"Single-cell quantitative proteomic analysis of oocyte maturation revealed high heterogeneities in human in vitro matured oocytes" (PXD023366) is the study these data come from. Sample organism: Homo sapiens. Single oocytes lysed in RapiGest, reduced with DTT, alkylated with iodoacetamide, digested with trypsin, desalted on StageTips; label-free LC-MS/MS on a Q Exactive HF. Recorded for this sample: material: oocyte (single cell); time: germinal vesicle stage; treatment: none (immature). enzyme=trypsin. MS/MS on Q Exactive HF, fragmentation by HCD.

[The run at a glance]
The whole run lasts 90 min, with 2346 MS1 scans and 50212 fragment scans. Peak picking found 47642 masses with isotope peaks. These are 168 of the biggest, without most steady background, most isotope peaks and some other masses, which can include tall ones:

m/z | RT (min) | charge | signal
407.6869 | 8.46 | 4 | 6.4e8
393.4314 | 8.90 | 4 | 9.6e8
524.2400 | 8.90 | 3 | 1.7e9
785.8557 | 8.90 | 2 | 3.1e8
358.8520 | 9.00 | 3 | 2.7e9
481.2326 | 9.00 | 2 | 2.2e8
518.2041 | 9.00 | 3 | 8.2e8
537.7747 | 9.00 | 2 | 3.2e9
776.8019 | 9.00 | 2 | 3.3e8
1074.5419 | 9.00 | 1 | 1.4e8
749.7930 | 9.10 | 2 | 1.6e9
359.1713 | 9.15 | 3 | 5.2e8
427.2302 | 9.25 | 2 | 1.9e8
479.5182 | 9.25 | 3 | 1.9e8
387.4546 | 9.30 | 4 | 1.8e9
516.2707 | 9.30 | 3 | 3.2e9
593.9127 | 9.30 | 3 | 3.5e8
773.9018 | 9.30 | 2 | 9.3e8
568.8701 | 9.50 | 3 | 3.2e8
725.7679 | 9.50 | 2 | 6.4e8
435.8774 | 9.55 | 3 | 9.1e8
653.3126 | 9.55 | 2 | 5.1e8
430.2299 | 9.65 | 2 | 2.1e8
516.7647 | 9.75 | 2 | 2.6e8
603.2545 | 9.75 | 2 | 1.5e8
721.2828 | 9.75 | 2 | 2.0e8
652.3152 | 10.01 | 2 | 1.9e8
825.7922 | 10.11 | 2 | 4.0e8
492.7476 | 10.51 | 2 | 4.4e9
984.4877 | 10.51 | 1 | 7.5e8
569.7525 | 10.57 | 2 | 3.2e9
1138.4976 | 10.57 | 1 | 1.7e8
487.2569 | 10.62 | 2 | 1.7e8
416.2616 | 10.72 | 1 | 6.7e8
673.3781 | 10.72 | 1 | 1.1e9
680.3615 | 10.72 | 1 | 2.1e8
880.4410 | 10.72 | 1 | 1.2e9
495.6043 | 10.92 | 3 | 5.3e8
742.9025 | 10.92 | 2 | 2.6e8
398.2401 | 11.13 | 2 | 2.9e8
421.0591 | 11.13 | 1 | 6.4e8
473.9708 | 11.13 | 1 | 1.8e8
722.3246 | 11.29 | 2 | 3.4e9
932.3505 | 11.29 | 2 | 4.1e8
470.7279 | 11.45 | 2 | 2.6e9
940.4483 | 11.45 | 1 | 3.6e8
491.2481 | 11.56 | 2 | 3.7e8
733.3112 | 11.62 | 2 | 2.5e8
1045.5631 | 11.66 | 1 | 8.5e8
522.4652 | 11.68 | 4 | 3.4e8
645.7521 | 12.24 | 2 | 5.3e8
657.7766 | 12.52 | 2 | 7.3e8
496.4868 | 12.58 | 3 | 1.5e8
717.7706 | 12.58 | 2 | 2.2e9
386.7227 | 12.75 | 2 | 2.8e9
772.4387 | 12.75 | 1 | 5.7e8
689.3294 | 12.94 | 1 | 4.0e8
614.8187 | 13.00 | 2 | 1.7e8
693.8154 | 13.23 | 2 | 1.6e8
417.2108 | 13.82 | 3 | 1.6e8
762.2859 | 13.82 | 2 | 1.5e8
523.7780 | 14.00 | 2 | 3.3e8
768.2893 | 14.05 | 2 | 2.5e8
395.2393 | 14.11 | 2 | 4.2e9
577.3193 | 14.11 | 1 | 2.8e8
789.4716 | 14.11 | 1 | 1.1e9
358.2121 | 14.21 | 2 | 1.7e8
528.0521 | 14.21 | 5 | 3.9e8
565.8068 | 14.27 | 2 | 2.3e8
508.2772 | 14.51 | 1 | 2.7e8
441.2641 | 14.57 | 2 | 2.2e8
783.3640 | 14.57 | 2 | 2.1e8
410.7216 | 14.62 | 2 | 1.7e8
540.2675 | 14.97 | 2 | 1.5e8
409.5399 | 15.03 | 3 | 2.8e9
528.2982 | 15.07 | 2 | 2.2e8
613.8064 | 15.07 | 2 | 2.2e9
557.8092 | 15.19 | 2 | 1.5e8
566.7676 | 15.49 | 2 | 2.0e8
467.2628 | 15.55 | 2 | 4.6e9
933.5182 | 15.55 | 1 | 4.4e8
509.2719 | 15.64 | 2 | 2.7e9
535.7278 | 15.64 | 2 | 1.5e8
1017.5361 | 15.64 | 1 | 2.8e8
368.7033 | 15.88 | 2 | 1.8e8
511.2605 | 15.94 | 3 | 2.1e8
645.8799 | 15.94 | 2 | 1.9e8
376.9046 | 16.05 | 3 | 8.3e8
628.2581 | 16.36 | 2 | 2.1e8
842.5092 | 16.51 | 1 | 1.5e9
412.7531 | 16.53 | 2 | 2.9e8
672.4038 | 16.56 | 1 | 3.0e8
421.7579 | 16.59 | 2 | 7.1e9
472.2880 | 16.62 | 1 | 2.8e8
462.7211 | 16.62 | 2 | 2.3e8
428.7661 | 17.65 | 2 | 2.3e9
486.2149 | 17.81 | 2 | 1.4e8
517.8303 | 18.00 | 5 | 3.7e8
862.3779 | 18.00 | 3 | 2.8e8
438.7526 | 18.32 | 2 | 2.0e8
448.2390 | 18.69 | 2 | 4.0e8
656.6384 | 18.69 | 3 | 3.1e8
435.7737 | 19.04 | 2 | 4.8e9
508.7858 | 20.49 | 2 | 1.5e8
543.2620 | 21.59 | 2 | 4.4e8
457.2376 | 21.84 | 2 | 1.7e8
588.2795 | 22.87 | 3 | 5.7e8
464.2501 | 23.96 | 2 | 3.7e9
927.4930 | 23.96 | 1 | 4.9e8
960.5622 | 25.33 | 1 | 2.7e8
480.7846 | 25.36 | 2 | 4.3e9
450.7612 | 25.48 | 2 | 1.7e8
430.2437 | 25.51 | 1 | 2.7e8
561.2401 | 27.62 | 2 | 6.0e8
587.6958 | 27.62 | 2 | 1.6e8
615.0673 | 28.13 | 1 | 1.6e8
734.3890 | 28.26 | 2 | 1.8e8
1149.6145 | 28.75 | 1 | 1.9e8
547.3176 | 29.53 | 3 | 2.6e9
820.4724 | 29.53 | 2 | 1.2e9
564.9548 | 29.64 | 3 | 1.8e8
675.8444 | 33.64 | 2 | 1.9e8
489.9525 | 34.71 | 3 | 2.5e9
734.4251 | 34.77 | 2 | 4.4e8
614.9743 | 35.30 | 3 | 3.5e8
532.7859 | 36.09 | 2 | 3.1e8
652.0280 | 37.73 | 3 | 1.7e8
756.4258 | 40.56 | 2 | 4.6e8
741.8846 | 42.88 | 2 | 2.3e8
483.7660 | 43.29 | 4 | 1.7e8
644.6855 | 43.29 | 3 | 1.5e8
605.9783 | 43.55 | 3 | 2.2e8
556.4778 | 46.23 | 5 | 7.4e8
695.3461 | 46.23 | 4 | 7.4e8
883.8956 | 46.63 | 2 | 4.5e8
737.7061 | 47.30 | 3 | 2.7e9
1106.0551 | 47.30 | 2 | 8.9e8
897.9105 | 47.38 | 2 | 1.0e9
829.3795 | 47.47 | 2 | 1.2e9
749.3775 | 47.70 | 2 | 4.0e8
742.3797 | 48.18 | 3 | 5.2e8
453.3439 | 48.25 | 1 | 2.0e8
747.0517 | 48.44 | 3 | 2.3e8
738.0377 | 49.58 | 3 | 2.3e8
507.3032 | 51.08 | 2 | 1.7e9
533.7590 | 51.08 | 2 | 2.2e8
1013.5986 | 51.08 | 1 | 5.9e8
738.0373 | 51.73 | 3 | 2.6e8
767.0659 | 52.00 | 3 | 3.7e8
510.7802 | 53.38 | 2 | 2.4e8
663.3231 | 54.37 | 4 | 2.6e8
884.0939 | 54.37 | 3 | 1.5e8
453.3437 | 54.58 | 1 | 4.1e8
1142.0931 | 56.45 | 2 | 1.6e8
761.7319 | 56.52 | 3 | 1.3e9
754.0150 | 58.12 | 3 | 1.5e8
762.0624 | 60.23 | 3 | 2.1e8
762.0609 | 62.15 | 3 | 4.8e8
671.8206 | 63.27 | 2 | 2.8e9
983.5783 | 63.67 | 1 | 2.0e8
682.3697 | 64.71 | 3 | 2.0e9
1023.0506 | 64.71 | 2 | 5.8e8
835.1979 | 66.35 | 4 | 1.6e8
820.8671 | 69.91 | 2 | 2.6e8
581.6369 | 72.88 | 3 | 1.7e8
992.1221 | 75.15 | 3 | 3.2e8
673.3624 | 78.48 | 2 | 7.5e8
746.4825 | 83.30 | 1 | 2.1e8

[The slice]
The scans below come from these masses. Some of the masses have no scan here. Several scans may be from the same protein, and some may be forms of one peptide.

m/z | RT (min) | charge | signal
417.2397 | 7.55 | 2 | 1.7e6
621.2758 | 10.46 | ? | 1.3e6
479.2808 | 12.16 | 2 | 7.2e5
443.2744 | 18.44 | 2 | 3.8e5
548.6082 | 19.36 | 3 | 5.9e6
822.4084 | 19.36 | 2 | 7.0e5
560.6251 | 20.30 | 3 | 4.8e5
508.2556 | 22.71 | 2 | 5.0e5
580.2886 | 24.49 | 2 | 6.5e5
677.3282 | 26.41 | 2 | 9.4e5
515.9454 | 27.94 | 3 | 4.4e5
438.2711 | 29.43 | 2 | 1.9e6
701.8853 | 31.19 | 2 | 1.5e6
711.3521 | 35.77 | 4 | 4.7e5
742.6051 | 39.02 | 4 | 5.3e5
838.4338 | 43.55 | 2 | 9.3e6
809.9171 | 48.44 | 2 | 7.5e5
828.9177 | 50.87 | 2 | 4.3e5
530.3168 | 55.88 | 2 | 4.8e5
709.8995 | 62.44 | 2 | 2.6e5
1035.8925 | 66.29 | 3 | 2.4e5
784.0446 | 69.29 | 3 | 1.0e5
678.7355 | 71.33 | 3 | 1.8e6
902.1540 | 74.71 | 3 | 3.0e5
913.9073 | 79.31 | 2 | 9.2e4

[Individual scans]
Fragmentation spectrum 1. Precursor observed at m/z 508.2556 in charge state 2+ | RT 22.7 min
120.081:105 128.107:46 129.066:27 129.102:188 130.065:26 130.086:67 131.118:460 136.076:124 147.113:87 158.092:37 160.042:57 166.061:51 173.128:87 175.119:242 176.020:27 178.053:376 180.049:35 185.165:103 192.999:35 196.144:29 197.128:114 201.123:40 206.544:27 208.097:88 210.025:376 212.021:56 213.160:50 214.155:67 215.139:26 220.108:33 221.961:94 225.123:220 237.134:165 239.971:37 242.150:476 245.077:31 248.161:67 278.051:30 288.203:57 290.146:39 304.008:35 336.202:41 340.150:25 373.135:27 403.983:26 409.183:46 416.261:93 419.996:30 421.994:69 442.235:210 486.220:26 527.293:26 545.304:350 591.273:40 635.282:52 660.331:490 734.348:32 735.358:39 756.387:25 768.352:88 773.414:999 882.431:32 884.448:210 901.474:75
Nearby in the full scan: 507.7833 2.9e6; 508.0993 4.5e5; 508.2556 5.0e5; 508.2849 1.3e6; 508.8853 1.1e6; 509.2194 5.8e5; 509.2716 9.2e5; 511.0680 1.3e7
Peak labels: none made
Best candidate: unassigned

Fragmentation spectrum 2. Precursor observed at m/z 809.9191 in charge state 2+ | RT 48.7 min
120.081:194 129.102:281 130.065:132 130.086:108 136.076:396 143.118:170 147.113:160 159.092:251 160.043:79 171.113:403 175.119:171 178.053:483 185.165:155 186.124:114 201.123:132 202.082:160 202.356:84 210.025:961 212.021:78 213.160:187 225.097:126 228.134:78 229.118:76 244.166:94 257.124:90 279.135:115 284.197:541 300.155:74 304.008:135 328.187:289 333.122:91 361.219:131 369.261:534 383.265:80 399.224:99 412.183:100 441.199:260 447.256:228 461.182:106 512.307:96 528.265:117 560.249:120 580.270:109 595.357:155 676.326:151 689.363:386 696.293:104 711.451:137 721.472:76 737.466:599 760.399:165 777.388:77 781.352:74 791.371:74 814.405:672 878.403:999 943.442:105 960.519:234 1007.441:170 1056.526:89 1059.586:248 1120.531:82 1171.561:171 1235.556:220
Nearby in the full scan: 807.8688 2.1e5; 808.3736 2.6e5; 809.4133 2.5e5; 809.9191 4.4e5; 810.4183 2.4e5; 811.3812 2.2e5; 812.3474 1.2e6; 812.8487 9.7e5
Peak labels:
mz,ion
147.113,y1 +K
689.363,y6
760.399,y7 +A
960.519,y9 +SL
1059.586,y10 +V
202.082,b3 +SGG
333.122,b4 +M
461.182,b5 +Q
560.249,b6 +V
129.102,y1-H2O
130.086,y1-NH3
Best candidate: SGGMQVVSLAPTCLQK
Match probability: 90%
Protein: Astacin-like metalloendopeptidase (ASTL, Q6HA08)

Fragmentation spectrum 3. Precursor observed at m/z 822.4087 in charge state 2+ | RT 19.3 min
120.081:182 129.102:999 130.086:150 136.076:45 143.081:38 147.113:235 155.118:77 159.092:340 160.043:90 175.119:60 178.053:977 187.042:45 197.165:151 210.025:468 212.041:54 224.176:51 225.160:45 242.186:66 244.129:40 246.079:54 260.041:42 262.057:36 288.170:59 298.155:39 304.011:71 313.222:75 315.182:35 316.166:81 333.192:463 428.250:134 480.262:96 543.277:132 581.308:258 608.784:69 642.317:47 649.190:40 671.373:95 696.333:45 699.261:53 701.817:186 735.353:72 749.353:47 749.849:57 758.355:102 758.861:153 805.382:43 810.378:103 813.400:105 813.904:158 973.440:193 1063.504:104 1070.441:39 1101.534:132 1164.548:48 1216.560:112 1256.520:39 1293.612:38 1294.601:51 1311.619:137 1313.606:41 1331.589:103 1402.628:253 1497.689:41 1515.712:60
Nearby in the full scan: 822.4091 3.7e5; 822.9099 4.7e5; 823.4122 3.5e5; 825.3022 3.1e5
Peak labels:
mz,ion
147.113,y1 +K
333.192,y2 +W
480.262,y3 +F
581.308,y4 +T
696.333,y5 +D
810.378,y6 +N
973.440,y7 +Y
1101.534,y8 +K
1216.560,y9 +D
608.784,y9++
1331.589,y10 +D
1402.628,y11 +A
701.817,y11++
1515.712,y12 +I
758.355,y12++
242.186,b2 +KI
313.222,b3 +A
428.250,b4 +D
543.277,b5 +D
671.373,b6 +K
1063.504,b9 +YND
1164.548,b10 +T
1311.619,b11 +F
1497.689,b12 +W
749.353,b12++
129.102,y1-H2O
130.086,y1-NH3
315.182,y2-H2O
316.166,y2-NH3
749.849,y12-NH3++
224.176,b2-H2O
225.160,b2-NH3
1293.612,b11-H2O
1294.601,b11-NH3
813.400,prec-H2O++
244.129,DK internal
120.081,F immonium
136.076,Y immonium
159.092,W immonium
758.861,y12++ isotope
813.904,prec-H2O++ isotope
Best candidate: KIADDKYNDTFWK
Match probability: 99%
Protein: Endoplasmin (HSP90B1, P14625)

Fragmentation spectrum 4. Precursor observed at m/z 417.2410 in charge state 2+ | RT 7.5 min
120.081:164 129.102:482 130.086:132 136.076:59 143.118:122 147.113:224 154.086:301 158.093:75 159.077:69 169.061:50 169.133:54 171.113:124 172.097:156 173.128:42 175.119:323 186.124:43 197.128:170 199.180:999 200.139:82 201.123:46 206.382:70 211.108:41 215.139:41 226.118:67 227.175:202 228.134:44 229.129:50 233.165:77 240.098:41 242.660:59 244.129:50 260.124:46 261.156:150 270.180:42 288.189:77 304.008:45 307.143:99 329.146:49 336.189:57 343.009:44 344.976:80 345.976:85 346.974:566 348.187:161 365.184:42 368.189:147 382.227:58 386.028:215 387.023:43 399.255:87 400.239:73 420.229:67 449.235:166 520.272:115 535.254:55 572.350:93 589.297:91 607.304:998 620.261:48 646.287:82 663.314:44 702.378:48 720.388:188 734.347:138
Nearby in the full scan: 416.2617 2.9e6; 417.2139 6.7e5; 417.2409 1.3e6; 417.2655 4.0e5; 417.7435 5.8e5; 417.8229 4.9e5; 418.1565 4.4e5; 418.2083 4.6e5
Peak labels:
mz,ion
147.113,y1 +K
261.156,y2 +N
348.187,y3 +S
449.235,y4 +T
520.272,y5 +A
607.304,y6 +S
720.388,y7 +L
227.175,b2 +LL
129.102,y1-H2O
130.086,y1-NH3
244.129,y2-NH3
589.297,y6-H2O
702.378,y7-H2O
199.180,a2
159.077,SA internal
173.128,LS-CO internal
201.123,LS internal
260.124,SAT internal
Best candidate: LLSATSNK
Match probability: 99%
Protein: Astacin-like metalloendopeptidase (ASTL, Q6HA08)
Likely also present: VAQDLC[+57.0215]K [z=2] - b2 171.113, y2 307.143, y3 420.229, y4 535.254, y5 663.314, y6 734.347

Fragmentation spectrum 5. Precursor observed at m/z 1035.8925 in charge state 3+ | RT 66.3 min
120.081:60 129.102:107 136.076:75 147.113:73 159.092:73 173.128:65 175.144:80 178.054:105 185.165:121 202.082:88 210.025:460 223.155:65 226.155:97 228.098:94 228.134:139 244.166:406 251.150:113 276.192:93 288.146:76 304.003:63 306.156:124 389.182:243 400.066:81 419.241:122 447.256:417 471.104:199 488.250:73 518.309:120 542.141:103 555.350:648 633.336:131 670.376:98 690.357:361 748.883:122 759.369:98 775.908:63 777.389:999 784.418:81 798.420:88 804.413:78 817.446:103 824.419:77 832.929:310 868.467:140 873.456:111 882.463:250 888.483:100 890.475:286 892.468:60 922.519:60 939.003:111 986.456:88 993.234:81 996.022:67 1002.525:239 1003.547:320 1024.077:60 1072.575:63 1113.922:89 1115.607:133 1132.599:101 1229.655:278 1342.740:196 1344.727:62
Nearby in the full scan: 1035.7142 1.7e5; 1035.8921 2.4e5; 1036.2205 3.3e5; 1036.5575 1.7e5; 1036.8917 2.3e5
Peak labels:
mz,ion
147.113,y1 +K
244.166,y2 +P
555.350,y5 +PTL
670.376,y6 +D
817.446,y7 +F
888.483,y8 +A
1002.525,y9 +N
1115.607,y10 +L
1229.655,y11 +N
1342.740,y12 +I
892.468,y18++
306.156,b3 +APH
419.241,b4 +L
518.309,b5 +V
922.519,b9
775.908,b16++
804.413,b17++ +G
832.929,b18++ +G
882.463,b19++ +V
939.003,b20++ +I
996.022,b21++ +N
129.102,y1-H2O
226.155,y2-H2O
798.420,y16-NH3++
288.146,b3-H2O
824.419,b18-NH3++
873.456,b19-H2O++
223.155,HL-CO internal
228.134,IN internal
251.150,HL internal
120.081,F immonium
Best candidate: APHLVGPHLGLETGNGGGVINLNAFDPTLPK
Match probability: 99%
Protein: Oxaloacetate tautomerase FAHD2A, mitochondrial (FAHD2A, Q96GK7) (or a close relative)

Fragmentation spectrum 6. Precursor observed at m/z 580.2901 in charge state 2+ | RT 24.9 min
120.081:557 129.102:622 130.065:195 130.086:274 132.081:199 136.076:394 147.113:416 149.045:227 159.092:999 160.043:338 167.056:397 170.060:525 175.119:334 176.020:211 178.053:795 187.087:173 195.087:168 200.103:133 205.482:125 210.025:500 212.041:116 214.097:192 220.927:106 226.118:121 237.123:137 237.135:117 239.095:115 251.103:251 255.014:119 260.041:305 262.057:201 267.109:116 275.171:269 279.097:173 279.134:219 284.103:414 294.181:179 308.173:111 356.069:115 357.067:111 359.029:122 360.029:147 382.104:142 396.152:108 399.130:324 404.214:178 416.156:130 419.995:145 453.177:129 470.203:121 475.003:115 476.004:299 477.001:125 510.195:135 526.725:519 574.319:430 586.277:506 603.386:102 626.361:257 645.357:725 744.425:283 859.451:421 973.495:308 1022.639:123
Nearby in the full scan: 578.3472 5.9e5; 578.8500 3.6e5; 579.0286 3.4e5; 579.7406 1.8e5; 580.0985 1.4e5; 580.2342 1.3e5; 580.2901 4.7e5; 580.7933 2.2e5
Peak labels:
mz,ion
147.113,y1 +K
275.171,y3 +GA
404.214,y4 +E
574.319,y6 +GL
645.357,y7 +A
744.425,y8 +V
859.451,y9 +D
973.495,y10 +N
416.156,b3 +WND
129.102,y1-H2O
130.086,y1-NH3
284.103,b2-NH3
399.130,b3-NH3
159.092,W immonium
Best candidate: WNDVAGLEGAK
Match probability: 99%
Protein: Vacuolar protein sorting-associated protein 4A (VPS4A, Q9UN37)

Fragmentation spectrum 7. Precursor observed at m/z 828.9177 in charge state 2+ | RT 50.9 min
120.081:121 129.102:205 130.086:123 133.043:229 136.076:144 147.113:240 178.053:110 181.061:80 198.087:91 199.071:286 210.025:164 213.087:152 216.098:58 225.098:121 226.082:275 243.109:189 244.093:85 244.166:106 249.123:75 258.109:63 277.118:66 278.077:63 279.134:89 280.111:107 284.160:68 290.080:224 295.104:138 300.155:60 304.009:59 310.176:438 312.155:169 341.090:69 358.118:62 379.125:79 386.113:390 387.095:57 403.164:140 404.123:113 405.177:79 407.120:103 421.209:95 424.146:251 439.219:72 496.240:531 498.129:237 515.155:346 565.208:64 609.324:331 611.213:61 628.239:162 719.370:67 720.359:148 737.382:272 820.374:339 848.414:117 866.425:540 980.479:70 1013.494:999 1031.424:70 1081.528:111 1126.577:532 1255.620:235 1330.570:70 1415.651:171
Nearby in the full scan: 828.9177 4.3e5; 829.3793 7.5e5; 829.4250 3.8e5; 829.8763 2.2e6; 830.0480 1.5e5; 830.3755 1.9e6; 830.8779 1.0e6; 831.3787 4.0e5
Peak labels:
mz,ion
980.479,b10
1081.528,b11 +T
737.382,b15-H2O++
120.081,F immonium
Best candidate: GIHSAIDASQTPDVVF
Match probability: 40%
Also possible: HIRVVC[+57.0215]DGM[+15.9949]DLTPK, 5%
Protein: Adenylate kinase 2, mitochondrial (AK2, P54819), if the peptide is right

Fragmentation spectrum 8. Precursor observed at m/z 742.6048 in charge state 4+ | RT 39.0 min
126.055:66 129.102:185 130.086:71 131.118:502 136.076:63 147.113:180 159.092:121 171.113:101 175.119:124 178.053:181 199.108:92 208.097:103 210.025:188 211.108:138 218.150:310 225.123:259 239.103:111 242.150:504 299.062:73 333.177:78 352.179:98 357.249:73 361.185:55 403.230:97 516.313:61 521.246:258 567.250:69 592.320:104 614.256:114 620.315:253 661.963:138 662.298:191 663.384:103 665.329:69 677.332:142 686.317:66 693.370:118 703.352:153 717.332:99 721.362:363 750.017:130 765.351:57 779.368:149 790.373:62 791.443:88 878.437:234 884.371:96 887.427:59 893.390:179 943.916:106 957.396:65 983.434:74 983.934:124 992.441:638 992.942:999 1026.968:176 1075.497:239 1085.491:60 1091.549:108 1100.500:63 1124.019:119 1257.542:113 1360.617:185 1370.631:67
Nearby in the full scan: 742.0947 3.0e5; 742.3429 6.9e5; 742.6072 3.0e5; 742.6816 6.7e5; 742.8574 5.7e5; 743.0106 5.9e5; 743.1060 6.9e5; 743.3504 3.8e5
Peak labels:
mz,ion
175.119,y1 +R
567.250,y4 +YND
1100.500,y8
1360.617,y10 +PY
1026.968,y16++
1075.497,y17++ +P
717.332,y17+++
1124.019,y18++ +P
521.246,b4
620.315,b5 +V
721.362,b6 +T
361.185,b6++
703.352,b6-H2O
352.179,b6-H2O++
592.320,a5
693.370,a6
136.076,Y immonium
Best candidate: RSYNVTPPPIEESHPYYQEIYNDR
Match probability: 90%
Protein: Bisphosphoglycerate mutase (BPGM, P07738)
Likely also present: LQPTWNDLGDKYNSMEDAK [z=3] - y1 147.113, y2 218.150, b2 242.150, y3 333.177, y8 957.396, y9 1085.491, y11 1257.542, y12 1370.631

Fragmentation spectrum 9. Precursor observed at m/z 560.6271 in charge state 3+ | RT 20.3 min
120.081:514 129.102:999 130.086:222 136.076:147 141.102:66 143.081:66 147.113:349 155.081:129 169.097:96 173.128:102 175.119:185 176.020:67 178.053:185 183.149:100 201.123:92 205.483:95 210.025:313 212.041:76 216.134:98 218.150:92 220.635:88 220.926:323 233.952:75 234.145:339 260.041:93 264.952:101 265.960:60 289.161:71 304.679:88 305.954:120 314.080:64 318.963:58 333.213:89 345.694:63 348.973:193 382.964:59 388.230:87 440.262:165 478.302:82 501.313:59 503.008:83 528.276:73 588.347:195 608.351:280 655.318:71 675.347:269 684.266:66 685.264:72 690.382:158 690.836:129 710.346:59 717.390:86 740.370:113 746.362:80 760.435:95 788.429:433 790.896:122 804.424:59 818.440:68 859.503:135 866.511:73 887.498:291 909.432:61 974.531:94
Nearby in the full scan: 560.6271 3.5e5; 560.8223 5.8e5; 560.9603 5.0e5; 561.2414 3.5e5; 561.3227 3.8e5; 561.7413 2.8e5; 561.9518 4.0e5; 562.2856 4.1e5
Peak labels:
mz,ion
147.113,y1 +K
218.150,y2 +A
478.302,y4 +LF
690.382,y6 +PD
345.694,y6++
804.424,y7 +N
790.896,y13++
129.102,y1-H2O
130.086,y1-NH3
201.123,y2-NH3
120.081,F immonium
Best candidate: VKEDKFENPDLFAK
Match probability: 90%
Protein: Protein diaphanous homolog 2 (DIAPH2, O60879)
Likely also present: REELFIVSK [z=2] - y2 234.145, y3 333.213, b4 528.276, b5 675.347, b6 788.429, b7 887.498, b8 974.531

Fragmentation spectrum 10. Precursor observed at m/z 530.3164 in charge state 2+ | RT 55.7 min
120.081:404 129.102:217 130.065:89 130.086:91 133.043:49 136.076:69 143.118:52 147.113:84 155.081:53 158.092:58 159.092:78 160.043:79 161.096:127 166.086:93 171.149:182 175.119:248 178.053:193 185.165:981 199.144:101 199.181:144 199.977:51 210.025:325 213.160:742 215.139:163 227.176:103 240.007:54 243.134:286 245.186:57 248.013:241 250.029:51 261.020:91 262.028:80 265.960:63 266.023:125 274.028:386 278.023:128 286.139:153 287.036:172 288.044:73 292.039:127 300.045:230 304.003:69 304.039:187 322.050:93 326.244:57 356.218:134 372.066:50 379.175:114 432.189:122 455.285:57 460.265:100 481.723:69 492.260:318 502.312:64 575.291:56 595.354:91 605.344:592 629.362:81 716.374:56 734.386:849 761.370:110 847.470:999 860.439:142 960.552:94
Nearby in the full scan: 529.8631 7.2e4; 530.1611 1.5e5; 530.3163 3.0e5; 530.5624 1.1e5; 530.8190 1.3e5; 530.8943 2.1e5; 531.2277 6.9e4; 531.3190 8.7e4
Peak labels:
mz,ion
175.119,y1 +R
379.175,y3 +CT
492.260,y4 +L
605.344,y5 +I
734.386,y6 +E
847.470,y7 +I
960.552,y8 +L
213.160,b2 +VL
326.244,b3 +I
455.285,b4 +E
158.092,y1-NH3
716.374,y6-H2O
185.165,a2
199.181,LI-CO internal
215.139,IE-CO internal
227.176,LI internal
243.134,IE internal
356.218,LIE internal
Best candidate: VLIEILCTR
Match probability: 99%
Protein: Annexin A7 (ANXA7, P20073)

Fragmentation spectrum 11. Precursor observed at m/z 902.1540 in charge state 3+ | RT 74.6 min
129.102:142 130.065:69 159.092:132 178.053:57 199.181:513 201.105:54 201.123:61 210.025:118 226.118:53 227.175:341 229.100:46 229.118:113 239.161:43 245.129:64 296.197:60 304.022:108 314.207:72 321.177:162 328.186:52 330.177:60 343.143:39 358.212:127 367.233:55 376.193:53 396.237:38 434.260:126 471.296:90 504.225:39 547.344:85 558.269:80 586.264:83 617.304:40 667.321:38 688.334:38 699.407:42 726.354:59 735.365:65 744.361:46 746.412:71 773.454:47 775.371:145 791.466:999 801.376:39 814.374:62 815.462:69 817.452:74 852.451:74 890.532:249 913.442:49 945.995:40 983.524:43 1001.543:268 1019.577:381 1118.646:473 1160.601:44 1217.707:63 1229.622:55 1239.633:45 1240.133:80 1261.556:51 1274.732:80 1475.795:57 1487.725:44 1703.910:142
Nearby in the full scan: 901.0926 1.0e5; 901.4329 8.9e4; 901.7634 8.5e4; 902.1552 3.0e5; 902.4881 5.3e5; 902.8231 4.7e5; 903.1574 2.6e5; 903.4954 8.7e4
Peak labels:
mz,ion
321.177,y3 +SSK
434.260,y4 +L
547.344,y5 +L
791.466,y7 +PF
396.237,y7++
890.532,y8 +V
1019.577,y9 +E
1118.646,y10 +V
1217.707,y11 +V
1274.732,y12 +G
1475.795,y15 +GGS
1703.910,y17 +PM
852.451,y17++
1160.601,y22++
1239.633,y24++ +SA
227.175,b2 +LL
314.207,b3 +S
815.462,b8
1001.543,b9 +W
1229.622,b11 +PM
1487.725,b15
744.361,b15++
129.102,y1-H2O
773.454,y7-H2O
296.197,b3-H2O
367.233,b4-H2O
983.524,b9-H2O
735.365,b15-H2O++
199.181,a2
201.105,PM-CO internal
201.123,LS internal
229.100,PM internal
229.118,VE internal
245.129,PF internal
328.186,VVE internal
330.177,SNK internal
343.143,PMGG internal
358.212,PFL internal
471.296,PFLL internal
159.092,W immonium
1240.133,y24++ isotope
Best candidate: LLSATSNKWPMGGSGVVEVPFLLSSK
Match probability: 99%
Protein: Astacin-like metalloendopeptidase (ASTL, Q6HA08)

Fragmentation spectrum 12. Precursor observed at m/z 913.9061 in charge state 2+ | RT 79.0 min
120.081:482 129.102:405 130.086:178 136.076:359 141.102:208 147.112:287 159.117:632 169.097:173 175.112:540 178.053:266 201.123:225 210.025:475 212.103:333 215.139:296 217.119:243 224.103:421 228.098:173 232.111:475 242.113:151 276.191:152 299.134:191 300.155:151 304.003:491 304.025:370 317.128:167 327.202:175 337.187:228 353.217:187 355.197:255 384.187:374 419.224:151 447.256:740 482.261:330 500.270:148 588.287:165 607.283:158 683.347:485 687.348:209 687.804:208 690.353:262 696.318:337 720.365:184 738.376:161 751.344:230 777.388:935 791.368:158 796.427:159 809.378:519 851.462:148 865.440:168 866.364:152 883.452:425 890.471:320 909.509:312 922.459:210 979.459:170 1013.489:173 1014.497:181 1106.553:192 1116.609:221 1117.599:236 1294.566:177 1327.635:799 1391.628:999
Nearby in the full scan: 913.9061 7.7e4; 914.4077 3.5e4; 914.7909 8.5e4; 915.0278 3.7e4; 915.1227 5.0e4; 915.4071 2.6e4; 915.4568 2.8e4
Peak labels: none made
Best candidate: unidentified
A peptide near this m/z would explain some peaks: EIGVTPASQPGSIIPNSNLDYM[+15.9949]FFK [z=3] - y1 147.112, b3 300.155, b5 500.270, y4 588.287, y5 751.344, b9 883.452, y7 979.459, y11 1391.628

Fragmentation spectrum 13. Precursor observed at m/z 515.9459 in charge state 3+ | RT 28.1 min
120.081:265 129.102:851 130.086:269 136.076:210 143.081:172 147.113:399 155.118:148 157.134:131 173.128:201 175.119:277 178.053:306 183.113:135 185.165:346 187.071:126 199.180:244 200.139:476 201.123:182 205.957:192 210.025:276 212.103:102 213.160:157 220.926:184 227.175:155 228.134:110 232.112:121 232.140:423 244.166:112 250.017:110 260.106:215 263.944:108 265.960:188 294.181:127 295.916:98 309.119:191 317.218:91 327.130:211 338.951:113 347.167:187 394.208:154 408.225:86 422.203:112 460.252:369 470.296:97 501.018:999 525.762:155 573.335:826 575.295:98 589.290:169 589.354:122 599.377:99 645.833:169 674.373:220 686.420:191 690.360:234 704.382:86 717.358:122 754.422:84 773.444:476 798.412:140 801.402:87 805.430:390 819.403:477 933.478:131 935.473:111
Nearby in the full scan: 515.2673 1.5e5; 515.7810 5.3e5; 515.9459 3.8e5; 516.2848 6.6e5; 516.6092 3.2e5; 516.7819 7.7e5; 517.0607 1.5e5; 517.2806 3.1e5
Peak labels:
mz,ion
147.113,y1 +K
294.181,y2 +F
408.225,y3 +N
798.412,y6 +YQV
935.473,y7 +H
589.290,y9++ +NQ
645.833,y10++ +L
143.081,b2 +AA
129.102,y1-H2O
130.086,y1-NH3
120.081,F immonium
136.076,Y immonium
Best candidate: AALLNQHYQVNFK
Match probability: 90%
Protein: Bifunctional glutamate/proline--tRNA ligase (EPRS1, P07814)

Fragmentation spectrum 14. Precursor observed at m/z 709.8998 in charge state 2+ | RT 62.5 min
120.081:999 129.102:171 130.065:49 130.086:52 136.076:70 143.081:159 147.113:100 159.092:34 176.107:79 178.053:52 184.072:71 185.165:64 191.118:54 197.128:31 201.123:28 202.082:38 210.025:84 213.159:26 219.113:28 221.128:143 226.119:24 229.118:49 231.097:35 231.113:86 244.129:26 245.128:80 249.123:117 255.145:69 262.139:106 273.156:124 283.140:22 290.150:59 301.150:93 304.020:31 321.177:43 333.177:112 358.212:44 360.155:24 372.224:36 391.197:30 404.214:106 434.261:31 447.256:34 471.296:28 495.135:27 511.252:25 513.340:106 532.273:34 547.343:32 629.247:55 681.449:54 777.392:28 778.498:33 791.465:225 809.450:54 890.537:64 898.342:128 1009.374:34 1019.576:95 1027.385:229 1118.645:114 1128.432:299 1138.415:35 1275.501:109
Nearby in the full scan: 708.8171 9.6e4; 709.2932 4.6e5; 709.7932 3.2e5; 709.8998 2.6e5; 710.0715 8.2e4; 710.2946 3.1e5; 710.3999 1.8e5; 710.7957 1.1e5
Compared with scan 11, this peptide measures about 1285.66 Da lighter. The peaks in common include scan 11's y3, y4, y5, y7, y8, y9 and y10.
Peak labels:
mz,ion
147.113,y1 +K
321.177,y3 +SS
434.261,y4 +L
547.343,y5 +L
791.465,y7 +PF
890.537,y8 +V
1019.576,y9 +E
1118.645,y10 +V
202.082,b3 +GSG
301.150,b4 +V
129.102,y1-H2O
130.086,y1-NH3
184.072,b3-H2O
283.140,b4-H2O
511.252,b6-H2O
273.156,a4
226.119,SGV-H2O internal
244.129,SGV internal
358.212,PFL internal
471.296,PFLL internal
120.081,F immonium
Best candidate: GSGVVEVPFLLSSK
Match probability: 99%
Protein: Astacin-like metalloendopeptidase (ASTL, Q6HA08)

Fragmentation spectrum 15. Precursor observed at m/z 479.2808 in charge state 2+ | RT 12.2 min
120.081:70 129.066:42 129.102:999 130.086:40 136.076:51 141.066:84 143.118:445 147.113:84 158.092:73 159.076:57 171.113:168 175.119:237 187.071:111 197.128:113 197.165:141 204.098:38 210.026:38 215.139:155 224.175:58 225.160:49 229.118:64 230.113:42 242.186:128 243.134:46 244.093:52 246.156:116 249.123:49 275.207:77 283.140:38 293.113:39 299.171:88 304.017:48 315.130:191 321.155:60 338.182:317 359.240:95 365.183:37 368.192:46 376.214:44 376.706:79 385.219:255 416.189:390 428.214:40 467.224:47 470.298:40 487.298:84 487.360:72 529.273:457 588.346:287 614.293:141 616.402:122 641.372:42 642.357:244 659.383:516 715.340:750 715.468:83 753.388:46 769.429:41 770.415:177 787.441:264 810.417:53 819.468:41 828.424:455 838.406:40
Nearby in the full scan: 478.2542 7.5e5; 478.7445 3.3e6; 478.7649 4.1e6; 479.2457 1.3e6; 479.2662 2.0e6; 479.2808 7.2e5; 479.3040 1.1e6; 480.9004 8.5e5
Peak labels:
mz,ion
175.119,y1 +R
246.156,y2 +A
359.240,y3 +L
487.298,y4 +Q
588.346,y5 +T
659.383,y6 +A
787.441,y7 +Q
171.113,b2 +GL
299.171,b3 +Q
158.092,y1-NH3
641.372,y6-H2O
642.357,y6-NH3
769.429,y7-H2O
770.415,y7-NH3
385.219,y7-H2O++
143.118,a2
Best candidate: GLQATQLAR
Match probability: 90%
Protein: Thiosulfate:glutathione sulfurtransferase (TSTD1, Q8NFU3)
Likely also present: KLTFEYR [z=2] - b2 242.186, y2 338.182, y3 467.224, y4 614.293, y5 715.340, y6 828.424

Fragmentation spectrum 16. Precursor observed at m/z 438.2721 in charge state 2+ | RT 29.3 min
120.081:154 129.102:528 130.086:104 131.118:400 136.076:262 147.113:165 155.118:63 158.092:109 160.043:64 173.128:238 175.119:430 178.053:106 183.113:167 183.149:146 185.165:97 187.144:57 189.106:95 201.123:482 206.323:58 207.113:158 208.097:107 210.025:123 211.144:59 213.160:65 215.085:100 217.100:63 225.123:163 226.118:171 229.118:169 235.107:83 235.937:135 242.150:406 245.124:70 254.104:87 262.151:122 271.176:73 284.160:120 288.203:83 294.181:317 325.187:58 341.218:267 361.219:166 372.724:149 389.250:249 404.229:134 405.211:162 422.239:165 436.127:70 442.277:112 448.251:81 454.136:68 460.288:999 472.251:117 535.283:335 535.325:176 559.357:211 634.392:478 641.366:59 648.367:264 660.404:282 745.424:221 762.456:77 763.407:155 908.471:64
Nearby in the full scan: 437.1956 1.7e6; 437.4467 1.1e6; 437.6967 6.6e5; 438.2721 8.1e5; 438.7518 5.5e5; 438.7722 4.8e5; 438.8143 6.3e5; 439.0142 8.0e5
Peak labels:
mz,ion
147.113,y1 +K
294.181,y2 +F
422.239,y3 +Q
535.325,y4 +I
634.392,y5 +V
762.456,y6 +Q
242.150,b2 +LQ
341.218,b3 +V
129.102,y1-H2O
130.086,y1-NH3
404.229,y3-H2O
405.211,y3-NH3
745.424,y6-NH3
225.123,b2-NH3
120.081,F immonium
Best candidate: LQVIQFK
Match probability: 99%
Protein: Short-chain specific acyl-CoA dehydrogenase, mitochondrial (ACADS, P16219)

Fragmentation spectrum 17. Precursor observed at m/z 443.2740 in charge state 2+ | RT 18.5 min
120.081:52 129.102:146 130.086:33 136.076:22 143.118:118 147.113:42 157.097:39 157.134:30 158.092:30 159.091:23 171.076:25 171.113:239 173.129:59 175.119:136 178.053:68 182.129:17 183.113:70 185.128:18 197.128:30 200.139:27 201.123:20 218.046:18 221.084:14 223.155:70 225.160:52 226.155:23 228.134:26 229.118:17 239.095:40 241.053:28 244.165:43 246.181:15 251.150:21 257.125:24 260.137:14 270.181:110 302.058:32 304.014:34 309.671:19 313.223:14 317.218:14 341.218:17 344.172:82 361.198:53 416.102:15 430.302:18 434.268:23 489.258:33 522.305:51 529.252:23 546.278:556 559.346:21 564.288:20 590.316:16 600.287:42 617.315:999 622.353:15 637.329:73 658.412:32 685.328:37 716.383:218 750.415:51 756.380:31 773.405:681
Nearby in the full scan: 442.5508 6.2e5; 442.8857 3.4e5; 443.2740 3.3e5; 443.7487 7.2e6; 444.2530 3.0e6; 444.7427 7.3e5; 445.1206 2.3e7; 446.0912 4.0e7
Peak labels:
mz,ion
147.113,y1 +K
246.181,y2 +V
317.218,y3 +A
430.302,y4 +L
559.346,y5 +E
658.412,y6 +V
228.134,b2 +QV
129.102,y1-H2O
130.086,y1-NH3
622.353,b6-H2O
200.139,a2
434.268,prec-H2O++
Best candidate: QVVELAVK
Match probability: 90%
Protein: Citron Rho-interacting kinase (CIT, O14578)

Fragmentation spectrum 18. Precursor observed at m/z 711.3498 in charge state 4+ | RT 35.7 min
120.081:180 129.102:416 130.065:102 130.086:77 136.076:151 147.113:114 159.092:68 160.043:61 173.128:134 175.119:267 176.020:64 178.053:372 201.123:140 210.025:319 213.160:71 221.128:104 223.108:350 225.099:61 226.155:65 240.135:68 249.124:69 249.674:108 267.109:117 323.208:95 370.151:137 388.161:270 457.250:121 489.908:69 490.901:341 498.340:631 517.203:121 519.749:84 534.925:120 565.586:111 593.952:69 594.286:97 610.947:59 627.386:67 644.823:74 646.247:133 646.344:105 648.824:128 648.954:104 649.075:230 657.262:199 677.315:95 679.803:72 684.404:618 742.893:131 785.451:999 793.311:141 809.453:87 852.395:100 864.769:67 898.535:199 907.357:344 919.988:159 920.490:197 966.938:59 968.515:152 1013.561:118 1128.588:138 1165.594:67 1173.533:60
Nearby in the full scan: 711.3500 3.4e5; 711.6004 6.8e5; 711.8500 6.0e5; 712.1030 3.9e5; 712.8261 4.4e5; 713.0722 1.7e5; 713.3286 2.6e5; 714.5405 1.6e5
Peak labels:
mz,ion
175.119,y1 +R
498.340,y4 +PLI
249.674,y4++
627.386,y5 +E
684.404,y6 +G
785.451,y7 +T
898.535,y8 +I
1013.561,y9 +D
1128.588,y10 +D
742.893,y13++ +PMK
919.988,y16++ +PKE
968.515,y17++ +P
864.769,y22+++
648.824,y22++++
388.161,b3 +SYH
517.203,b4 +E
646.247,b5 +E
793.311,b6 +F
907.357,b7 +N
679.803,b11++
648.954,b16+++
852.395,b22+++
370.151,b3-H2O
223.108,a2
226.155,PK internal
267.109,HE internal
323.208,PPK internal
120.081,F immonium
136.076,Y immonium
649.075,y22++++ isotope
920.490,y16++ isotope
Best candidate: SYHEEFNPPKEPMKDDITGEPLIR
Match probability: 99%
Protein: Adenylate kinase 2, mitochondrial (AK2, P54819)

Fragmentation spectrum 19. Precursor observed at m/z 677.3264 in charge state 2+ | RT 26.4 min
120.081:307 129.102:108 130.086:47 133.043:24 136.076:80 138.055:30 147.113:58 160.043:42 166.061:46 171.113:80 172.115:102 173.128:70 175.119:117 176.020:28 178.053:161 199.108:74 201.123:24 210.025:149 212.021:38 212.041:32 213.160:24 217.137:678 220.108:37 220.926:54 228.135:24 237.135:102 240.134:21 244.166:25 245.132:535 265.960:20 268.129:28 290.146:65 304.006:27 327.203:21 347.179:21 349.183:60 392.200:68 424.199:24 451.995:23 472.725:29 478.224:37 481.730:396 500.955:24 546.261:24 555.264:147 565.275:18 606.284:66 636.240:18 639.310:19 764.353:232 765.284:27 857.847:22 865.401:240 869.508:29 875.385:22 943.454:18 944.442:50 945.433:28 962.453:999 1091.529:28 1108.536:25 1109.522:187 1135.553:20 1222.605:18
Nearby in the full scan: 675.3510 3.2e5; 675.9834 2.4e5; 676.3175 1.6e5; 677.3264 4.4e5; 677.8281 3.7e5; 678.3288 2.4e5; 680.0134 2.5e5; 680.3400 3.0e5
Peak labels:
mz,ion
175.119,y1 +R
349.183,y3 +SS
478.224,y4 +E
606.284,y5 +Q
764.353,y7 +SA
865.401,y8 +T
962.453,y9 +P
481.730,y9++
1109.522,y10 +F
555.264,y10++
1222.605,y11 +L
245.132,b2 +ML
392.200,b3 +F
424.199,y8-H2O++
944.442,y9-H2O
945.433,y9-NH3
472.725,y9-H2O++
546.261,y10-H2O++
217.137,a2
171.113,PT-CO internal
199.108,PT internal
120.081,F immonium
Best candidate: MLFPTSAQESSR
Match probability: 99%
Protein: Cytoplasmic polyadenylation element-binding protein 1 (CPEB1, Q9BZB8)

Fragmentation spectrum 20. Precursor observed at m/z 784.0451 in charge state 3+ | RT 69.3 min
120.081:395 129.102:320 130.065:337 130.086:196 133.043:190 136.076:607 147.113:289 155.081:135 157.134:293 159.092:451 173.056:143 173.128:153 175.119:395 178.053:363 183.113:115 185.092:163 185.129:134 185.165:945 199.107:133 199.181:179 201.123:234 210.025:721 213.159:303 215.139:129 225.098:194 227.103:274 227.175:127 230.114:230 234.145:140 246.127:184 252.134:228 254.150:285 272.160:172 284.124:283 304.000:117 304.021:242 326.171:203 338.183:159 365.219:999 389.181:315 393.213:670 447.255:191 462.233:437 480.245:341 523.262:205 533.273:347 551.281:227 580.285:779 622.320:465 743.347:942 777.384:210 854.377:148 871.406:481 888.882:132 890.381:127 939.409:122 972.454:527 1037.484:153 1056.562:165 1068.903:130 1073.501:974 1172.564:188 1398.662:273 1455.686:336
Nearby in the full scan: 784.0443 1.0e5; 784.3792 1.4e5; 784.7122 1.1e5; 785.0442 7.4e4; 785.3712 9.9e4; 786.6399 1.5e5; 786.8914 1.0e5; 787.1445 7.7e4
Peak labels:
mz,ion
175.119,y1 +R
338.183,y2 +Y
523.262,y4 +GQ
580.285,y5 +G
743.347,y6 +Y
871.406,y7 +Q
972.454,y8 +T
1073.501,y9 +T
1172.564,y10 +V
1398.662,y12 +PE
1455.686,y13 +G
393.213,b4
480.245,b5 +S
551.281,b6 +A
622.320,b7 +A
854.377,y7-NH3
462.233,b5-H2O
533.273,b6-H2O
252.134,a3
365.219,a4
155.081,GP internal
157.134,AL-CO internal
173.128,LS-CO internal
183.113,LS-H2O internal
185.129,AL internal
199.107,PE-CO internal
201.123,LS internal
227.103,PE internal
230.114,TQ internal
254.150,ALS-H2O internal
272.160,ALS internal
284.124,GPE internal
326.171,PEV internal
133.043,C(cam) immonium
136.076,Y immonium
Best candidate: [-17.0265]-QPALSAAC[+57.0215]LGPEVTTQYGGQYR
Match probability: 99%
Protein: Acylamino-acid-releasing enzyme (APEH, P13798)

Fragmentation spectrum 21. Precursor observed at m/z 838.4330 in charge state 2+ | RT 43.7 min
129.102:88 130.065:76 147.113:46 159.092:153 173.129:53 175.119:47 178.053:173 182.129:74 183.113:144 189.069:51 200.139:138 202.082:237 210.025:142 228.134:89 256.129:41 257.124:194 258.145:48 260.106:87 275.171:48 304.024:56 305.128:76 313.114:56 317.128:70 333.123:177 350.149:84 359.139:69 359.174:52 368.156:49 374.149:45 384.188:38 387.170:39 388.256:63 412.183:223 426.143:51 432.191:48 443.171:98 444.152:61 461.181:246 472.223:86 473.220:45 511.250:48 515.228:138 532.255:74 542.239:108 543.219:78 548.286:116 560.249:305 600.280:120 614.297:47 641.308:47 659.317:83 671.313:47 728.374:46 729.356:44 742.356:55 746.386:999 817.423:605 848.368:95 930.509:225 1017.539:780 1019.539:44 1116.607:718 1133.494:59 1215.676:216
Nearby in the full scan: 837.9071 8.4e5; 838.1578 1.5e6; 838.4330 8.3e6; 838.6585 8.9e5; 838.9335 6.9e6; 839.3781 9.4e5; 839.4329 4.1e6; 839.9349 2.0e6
Against scan 2, this peptide measures about 57.03 Da heavier. The peaks in common include that scan's b3, b4, b5, b6 and y1. Shifted by that mass: scan 2's y6 to 746.386, y7 to 817.423, y9 to 1017.539, y10 to 1116.607.
Peak labels:
mz,ion
147.113,y1 +K
275.171,y2 +Q
388.256,y3 +L
548.286,y4 +C[+57.0215]
746.386,y6 +PT
817.423,y7 +A
930.509,y8 +L
1017.539,y9 +S
1116.607,y10 +V
1215.676,y11 +V
202.082,b3 +SGG
333.123,b4 +M
461.181,b5 +Q
560.249,b6 +V
659.317,b7 +V
129.102,y1-H2O
258.145,y2-NH3
728.374,y6-H2O
729.356,y6-NH3
443.171,b5-H2O
444.152,b5-NH3
542.239,b6-H2O
543.219,b6-NH3
641.308,b7-H2O
305.128,a4
532.255,a6
189.069,GM internal
200.139,QV-CO internal
228.134,QV internal
260.106,MQ internal
317.128,GMQ internal
359.139,PTC[+57.0215] internal
359.174,MQV internal
374.149,GGMQ internal
472.223,PTC[+57.0215]L internal
600.280,PTC[+57.0215]LQ internal
Best candidate: SGGMQVVSLAPTC[+57.0215]LQK
Match probability: 99%
Protein: Astacin-like metalloendopeptidase (ASTL, Q6HA08)

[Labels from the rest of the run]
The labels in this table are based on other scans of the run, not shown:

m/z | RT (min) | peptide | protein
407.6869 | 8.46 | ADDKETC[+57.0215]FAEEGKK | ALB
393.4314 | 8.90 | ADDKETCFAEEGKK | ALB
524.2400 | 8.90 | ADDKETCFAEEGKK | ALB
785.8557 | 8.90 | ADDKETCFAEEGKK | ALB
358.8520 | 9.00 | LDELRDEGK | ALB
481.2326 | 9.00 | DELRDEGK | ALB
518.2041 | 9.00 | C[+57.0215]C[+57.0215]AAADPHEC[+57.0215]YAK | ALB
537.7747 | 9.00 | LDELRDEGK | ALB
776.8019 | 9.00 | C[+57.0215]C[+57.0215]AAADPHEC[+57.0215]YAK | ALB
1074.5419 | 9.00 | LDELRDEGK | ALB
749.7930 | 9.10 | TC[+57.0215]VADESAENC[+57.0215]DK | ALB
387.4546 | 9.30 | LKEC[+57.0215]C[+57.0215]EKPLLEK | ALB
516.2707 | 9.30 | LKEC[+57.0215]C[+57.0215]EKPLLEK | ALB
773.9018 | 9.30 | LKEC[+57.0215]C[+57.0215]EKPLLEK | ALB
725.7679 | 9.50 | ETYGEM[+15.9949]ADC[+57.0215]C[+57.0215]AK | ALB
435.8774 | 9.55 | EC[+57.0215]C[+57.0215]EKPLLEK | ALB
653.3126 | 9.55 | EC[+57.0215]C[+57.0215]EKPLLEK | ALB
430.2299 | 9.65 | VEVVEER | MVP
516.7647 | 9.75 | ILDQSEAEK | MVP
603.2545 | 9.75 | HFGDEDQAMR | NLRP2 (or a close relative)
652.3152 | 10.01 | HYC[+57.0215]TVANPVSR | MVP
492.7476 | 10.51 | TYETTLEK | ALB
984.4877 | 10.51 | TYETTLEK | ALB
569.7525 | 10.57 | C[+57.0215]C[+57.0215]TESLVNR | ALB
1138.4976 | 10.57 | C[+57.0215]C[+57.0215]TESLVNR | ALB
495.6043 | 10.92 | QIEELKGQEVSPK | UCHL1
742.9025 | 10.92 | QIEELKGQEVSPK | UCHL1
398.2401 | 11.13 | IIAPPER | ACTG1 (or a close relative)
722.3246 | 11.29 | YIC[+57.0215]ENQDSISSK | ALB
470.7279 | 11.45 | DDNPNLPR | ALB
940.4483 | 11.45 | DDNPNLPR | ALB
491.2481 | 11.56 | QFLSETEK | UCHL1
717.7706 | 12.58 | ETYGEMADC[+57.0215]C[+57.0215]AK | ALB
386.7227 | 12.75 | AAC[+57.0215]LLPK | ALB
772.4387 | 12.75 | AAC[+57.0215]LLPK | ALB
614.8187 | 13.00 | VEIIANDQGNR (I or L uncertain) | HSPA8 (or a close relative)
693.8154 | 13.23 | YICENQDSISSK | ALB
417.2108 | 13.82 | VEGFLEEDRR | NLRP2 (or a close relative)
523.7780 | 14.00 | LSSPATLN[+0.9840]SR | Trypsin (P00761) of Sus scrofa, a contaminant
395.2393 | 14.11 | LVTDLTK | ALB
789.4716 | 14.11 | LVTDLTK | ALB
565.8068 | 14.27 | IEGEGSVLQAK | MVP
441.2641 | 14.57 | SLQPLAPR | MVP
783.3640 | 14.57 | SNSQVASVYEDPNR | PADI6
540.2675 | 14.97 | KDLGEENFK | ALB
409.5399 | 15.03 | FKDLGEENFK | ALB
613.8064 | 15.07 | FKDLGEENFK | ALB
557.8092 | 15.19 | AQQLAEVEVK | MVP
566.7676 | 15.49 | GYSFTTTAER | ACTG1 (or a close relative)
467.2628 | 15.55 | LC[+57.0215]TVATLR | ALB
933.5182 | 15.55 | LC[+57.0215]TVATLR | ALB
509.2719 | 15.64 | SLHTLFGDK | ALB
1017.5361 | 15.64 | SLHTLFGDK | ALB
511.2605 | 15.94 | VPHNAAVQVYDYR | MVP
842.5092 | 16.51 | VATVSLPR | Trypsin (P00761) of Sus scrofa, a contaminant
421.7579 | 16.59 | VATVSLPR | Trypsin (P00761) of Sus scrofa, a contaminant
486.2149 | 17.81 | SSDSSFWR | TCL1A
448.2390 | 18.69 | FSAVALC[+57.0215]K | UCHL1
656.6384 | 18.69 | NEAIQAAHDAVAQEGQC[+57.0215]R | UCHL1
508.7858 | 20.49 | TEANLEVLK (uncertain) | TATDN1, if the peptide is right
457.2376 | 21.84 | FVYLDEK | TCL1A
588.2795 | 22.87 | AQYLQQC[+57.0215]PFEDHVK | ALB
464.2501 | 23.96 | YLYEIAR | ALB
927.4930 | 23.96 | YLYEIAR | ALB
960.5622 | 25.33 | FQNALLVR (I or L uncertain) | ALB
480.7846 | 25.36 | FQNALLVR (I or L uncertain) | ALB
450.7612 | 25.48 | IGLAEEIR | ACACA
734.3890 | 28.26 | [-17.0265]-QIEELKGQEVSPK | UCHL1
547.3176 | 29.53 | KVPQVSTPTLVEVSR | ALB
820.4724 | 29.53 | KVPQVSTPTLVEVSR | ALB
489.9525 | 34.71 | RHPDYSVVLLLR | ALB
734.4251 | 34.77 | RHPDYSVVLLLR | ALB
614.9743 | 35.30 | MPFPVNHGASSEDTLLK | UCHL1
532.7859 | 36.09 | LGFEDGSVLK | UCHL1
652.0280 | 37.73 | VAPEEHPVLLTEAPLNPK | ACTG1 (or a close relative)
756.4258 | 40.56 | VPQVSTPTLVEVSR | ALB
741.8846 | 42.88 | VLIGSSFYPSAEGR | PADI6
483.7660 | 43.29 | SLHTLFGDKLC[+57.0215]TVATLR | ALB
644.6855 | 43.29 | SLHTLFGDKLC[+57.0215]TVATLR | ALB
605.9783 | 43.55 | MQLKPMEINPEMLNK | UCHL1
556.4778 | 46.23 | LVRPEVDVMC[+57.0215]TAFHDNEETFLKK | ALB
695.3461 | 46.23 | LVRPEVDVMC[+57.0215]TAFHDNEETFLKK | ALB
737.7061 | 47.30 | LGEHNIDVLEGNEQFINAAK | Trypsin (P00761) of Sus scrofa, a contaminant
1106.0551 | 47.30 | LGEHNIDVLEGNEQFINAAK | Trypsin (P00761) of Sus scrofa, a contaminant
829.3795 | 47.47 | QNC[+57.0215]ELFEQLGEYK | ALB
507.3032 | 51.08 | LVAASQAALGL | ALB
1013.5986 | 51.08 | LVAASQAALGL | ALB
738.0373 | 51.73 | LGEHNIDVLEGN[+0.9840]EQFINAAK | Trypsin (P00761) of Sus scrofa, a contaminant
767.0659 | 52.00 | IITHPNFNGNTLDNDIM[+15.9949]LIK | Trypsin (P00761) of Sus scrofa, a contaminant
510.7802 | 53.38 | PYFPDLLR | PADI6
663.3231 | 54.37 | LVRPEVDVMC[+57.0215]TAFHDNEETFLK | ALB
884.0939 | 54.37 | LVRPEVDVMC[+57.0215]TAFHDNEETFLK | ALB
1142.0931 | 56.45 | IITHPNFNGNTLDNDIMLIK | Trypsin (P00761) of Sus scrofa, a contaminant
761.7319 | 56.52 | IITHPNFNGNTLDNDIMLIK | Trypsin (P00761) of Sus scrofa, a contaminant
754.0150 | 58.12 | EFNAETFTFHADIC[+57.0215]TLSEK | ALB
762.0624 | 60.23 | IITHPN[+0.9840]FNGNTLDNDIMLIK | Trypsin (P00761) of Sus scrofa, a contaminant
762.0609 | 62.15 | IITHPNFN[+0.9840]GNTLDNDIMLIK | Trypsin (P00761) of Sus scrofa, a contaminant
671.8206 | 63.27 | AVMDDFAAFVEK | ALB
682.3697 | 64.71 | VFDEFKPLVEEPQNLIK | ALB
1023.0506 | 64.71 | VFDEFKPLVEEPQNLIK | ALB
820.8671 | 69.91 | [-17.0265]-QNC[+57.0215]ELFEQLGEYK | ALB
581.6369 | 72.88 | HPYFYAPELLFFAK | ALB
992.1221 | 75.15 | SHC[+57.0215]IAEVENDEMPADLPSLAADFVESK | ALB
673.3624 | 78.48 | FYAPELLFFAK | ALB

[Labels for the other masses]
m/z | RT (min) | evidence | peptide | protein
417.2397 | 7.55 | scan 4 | LLSATSNK | ASTL
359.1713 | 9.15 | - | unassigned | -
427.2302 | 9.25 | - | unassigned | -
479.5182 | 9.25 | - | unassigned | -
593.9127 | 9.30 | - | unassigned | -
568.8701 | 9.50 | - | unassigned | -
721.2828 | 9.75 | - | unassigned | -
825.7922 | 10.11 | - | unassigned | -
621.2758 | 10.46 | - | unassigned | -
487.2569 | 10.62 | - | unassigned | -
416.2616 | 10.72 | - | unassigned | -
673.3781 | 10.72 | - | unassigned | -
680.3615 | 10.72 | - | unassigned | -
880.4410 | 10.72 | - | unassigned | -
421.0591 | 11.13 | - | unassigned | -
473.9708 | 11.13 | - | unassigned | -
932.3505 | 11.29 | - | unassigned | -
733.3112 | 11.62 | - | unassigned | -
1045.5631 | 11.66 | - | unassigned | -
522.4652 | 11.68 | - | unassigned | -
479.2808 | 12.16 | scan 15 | GLQATQLAR | TSTD1
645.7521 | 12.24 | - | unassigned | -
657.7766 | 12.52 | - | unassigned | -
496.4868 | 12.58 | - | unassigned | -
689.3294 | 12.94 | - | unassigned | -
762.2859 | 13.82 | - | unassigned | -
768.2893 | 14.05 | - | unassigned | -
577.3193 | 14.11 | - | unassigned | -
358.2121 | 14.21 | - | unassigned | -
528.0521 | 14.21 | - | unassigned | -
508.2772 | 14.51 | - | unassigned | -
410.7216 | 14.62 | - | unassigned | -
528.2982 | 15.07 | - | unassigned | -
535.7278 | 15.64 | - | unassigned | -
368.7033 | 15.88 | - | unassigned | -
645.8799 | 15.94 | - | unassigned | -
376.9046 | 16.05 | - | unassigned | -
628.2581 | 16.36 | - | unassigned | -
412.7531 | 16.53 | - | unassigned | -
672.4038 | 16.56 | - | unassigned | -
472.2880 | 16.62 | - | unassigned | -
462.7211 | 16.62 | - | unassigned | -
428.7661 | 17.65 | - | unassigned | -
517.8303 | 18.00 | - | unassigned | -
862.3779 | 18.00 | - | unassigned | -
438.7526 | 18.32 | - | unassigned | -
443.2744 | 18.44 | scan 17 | QVVELAVK | CIT
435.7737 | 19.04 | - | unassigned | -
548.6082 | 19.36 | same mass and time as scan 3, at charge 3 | KIADDKYNDTFWK | HSP90B1
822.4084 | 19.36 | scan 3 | KIADDKYNDTFWK | HSP90B1
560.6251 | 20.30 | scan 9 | VKEDKFENPDLFAK | DIAPH2
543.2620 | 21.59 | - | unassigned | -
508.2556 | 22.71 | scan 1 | unassigned | -
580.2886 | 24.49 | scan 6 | WNDVAGLEGAK | VPS4A
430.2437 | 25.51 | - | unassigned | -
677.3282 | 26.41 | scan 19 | MLFPTSAQESSR | CPEB1
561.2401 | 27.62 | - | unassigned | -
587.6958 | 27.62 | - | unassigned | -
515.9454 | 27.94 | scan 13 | AALLNQHYQVNFK | EPRS1
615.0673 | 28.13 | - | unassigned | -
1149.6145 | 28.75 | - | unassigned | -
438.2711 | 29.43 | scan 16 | LQVIQFK | ACADS
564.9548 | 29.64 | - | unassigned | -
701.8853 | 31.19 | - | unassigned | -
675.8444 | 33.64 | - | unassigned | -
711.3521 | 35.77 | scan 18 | SYHEEFNPPKEPMKDDITGEPLIR | AK2
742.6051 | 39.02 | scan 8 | RSYNVTPPPIEESHPYYQEIYNDR | BPGM
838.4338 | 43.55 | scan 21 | SGGMQVVSLAPTC[+57.0215]LQK | ASTL
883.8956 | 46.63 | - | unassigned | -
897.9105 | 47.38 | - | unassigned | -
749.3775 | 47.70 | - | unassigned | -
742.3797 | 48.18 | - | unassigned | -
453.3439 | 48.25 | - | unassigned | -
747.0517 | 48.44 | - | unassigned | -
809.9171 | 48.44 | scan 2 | SGGMQVVSLAPTCLQK | ASTL
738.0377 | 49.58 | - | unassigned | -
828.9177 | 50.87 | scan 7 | GIHSAIDASQTPDVVF (only a guess) | AK2, if the peptide is right
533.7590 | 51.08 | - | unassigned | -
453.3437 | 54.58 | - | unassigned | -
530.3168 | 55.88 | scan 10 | VLIEILCTR | ANXA7
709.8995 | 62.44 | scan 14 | GSGVVEVPFLLSSK | ASTL
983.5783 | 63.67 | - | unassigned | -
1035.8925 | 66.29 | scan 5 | APHLVGPHLGLETGNGGGVINLNAFDPTLPK | FAHD2A (or a close relative)
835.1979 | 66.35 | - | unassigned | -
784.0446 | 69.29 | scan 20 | [-17.0265]-QPALSAAC[+57.0215]LGPEVTTQYGGQYR | APEH
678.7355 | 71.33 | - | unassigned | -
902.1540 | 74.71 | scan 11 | LLSATSNKWPMGGSGVVEVPFLLSSK | ASTL
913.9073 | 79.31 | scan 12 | unassigned | -
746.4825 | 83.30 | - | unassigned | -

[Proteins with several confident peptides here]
- Scans 2, 4, 11, 14 and 21: 4 peptides of Astacin-like metalloendopeptidase (ASTL, Q6HA08). These scans cover residues 86-111 and 160-175 of its 431 residues.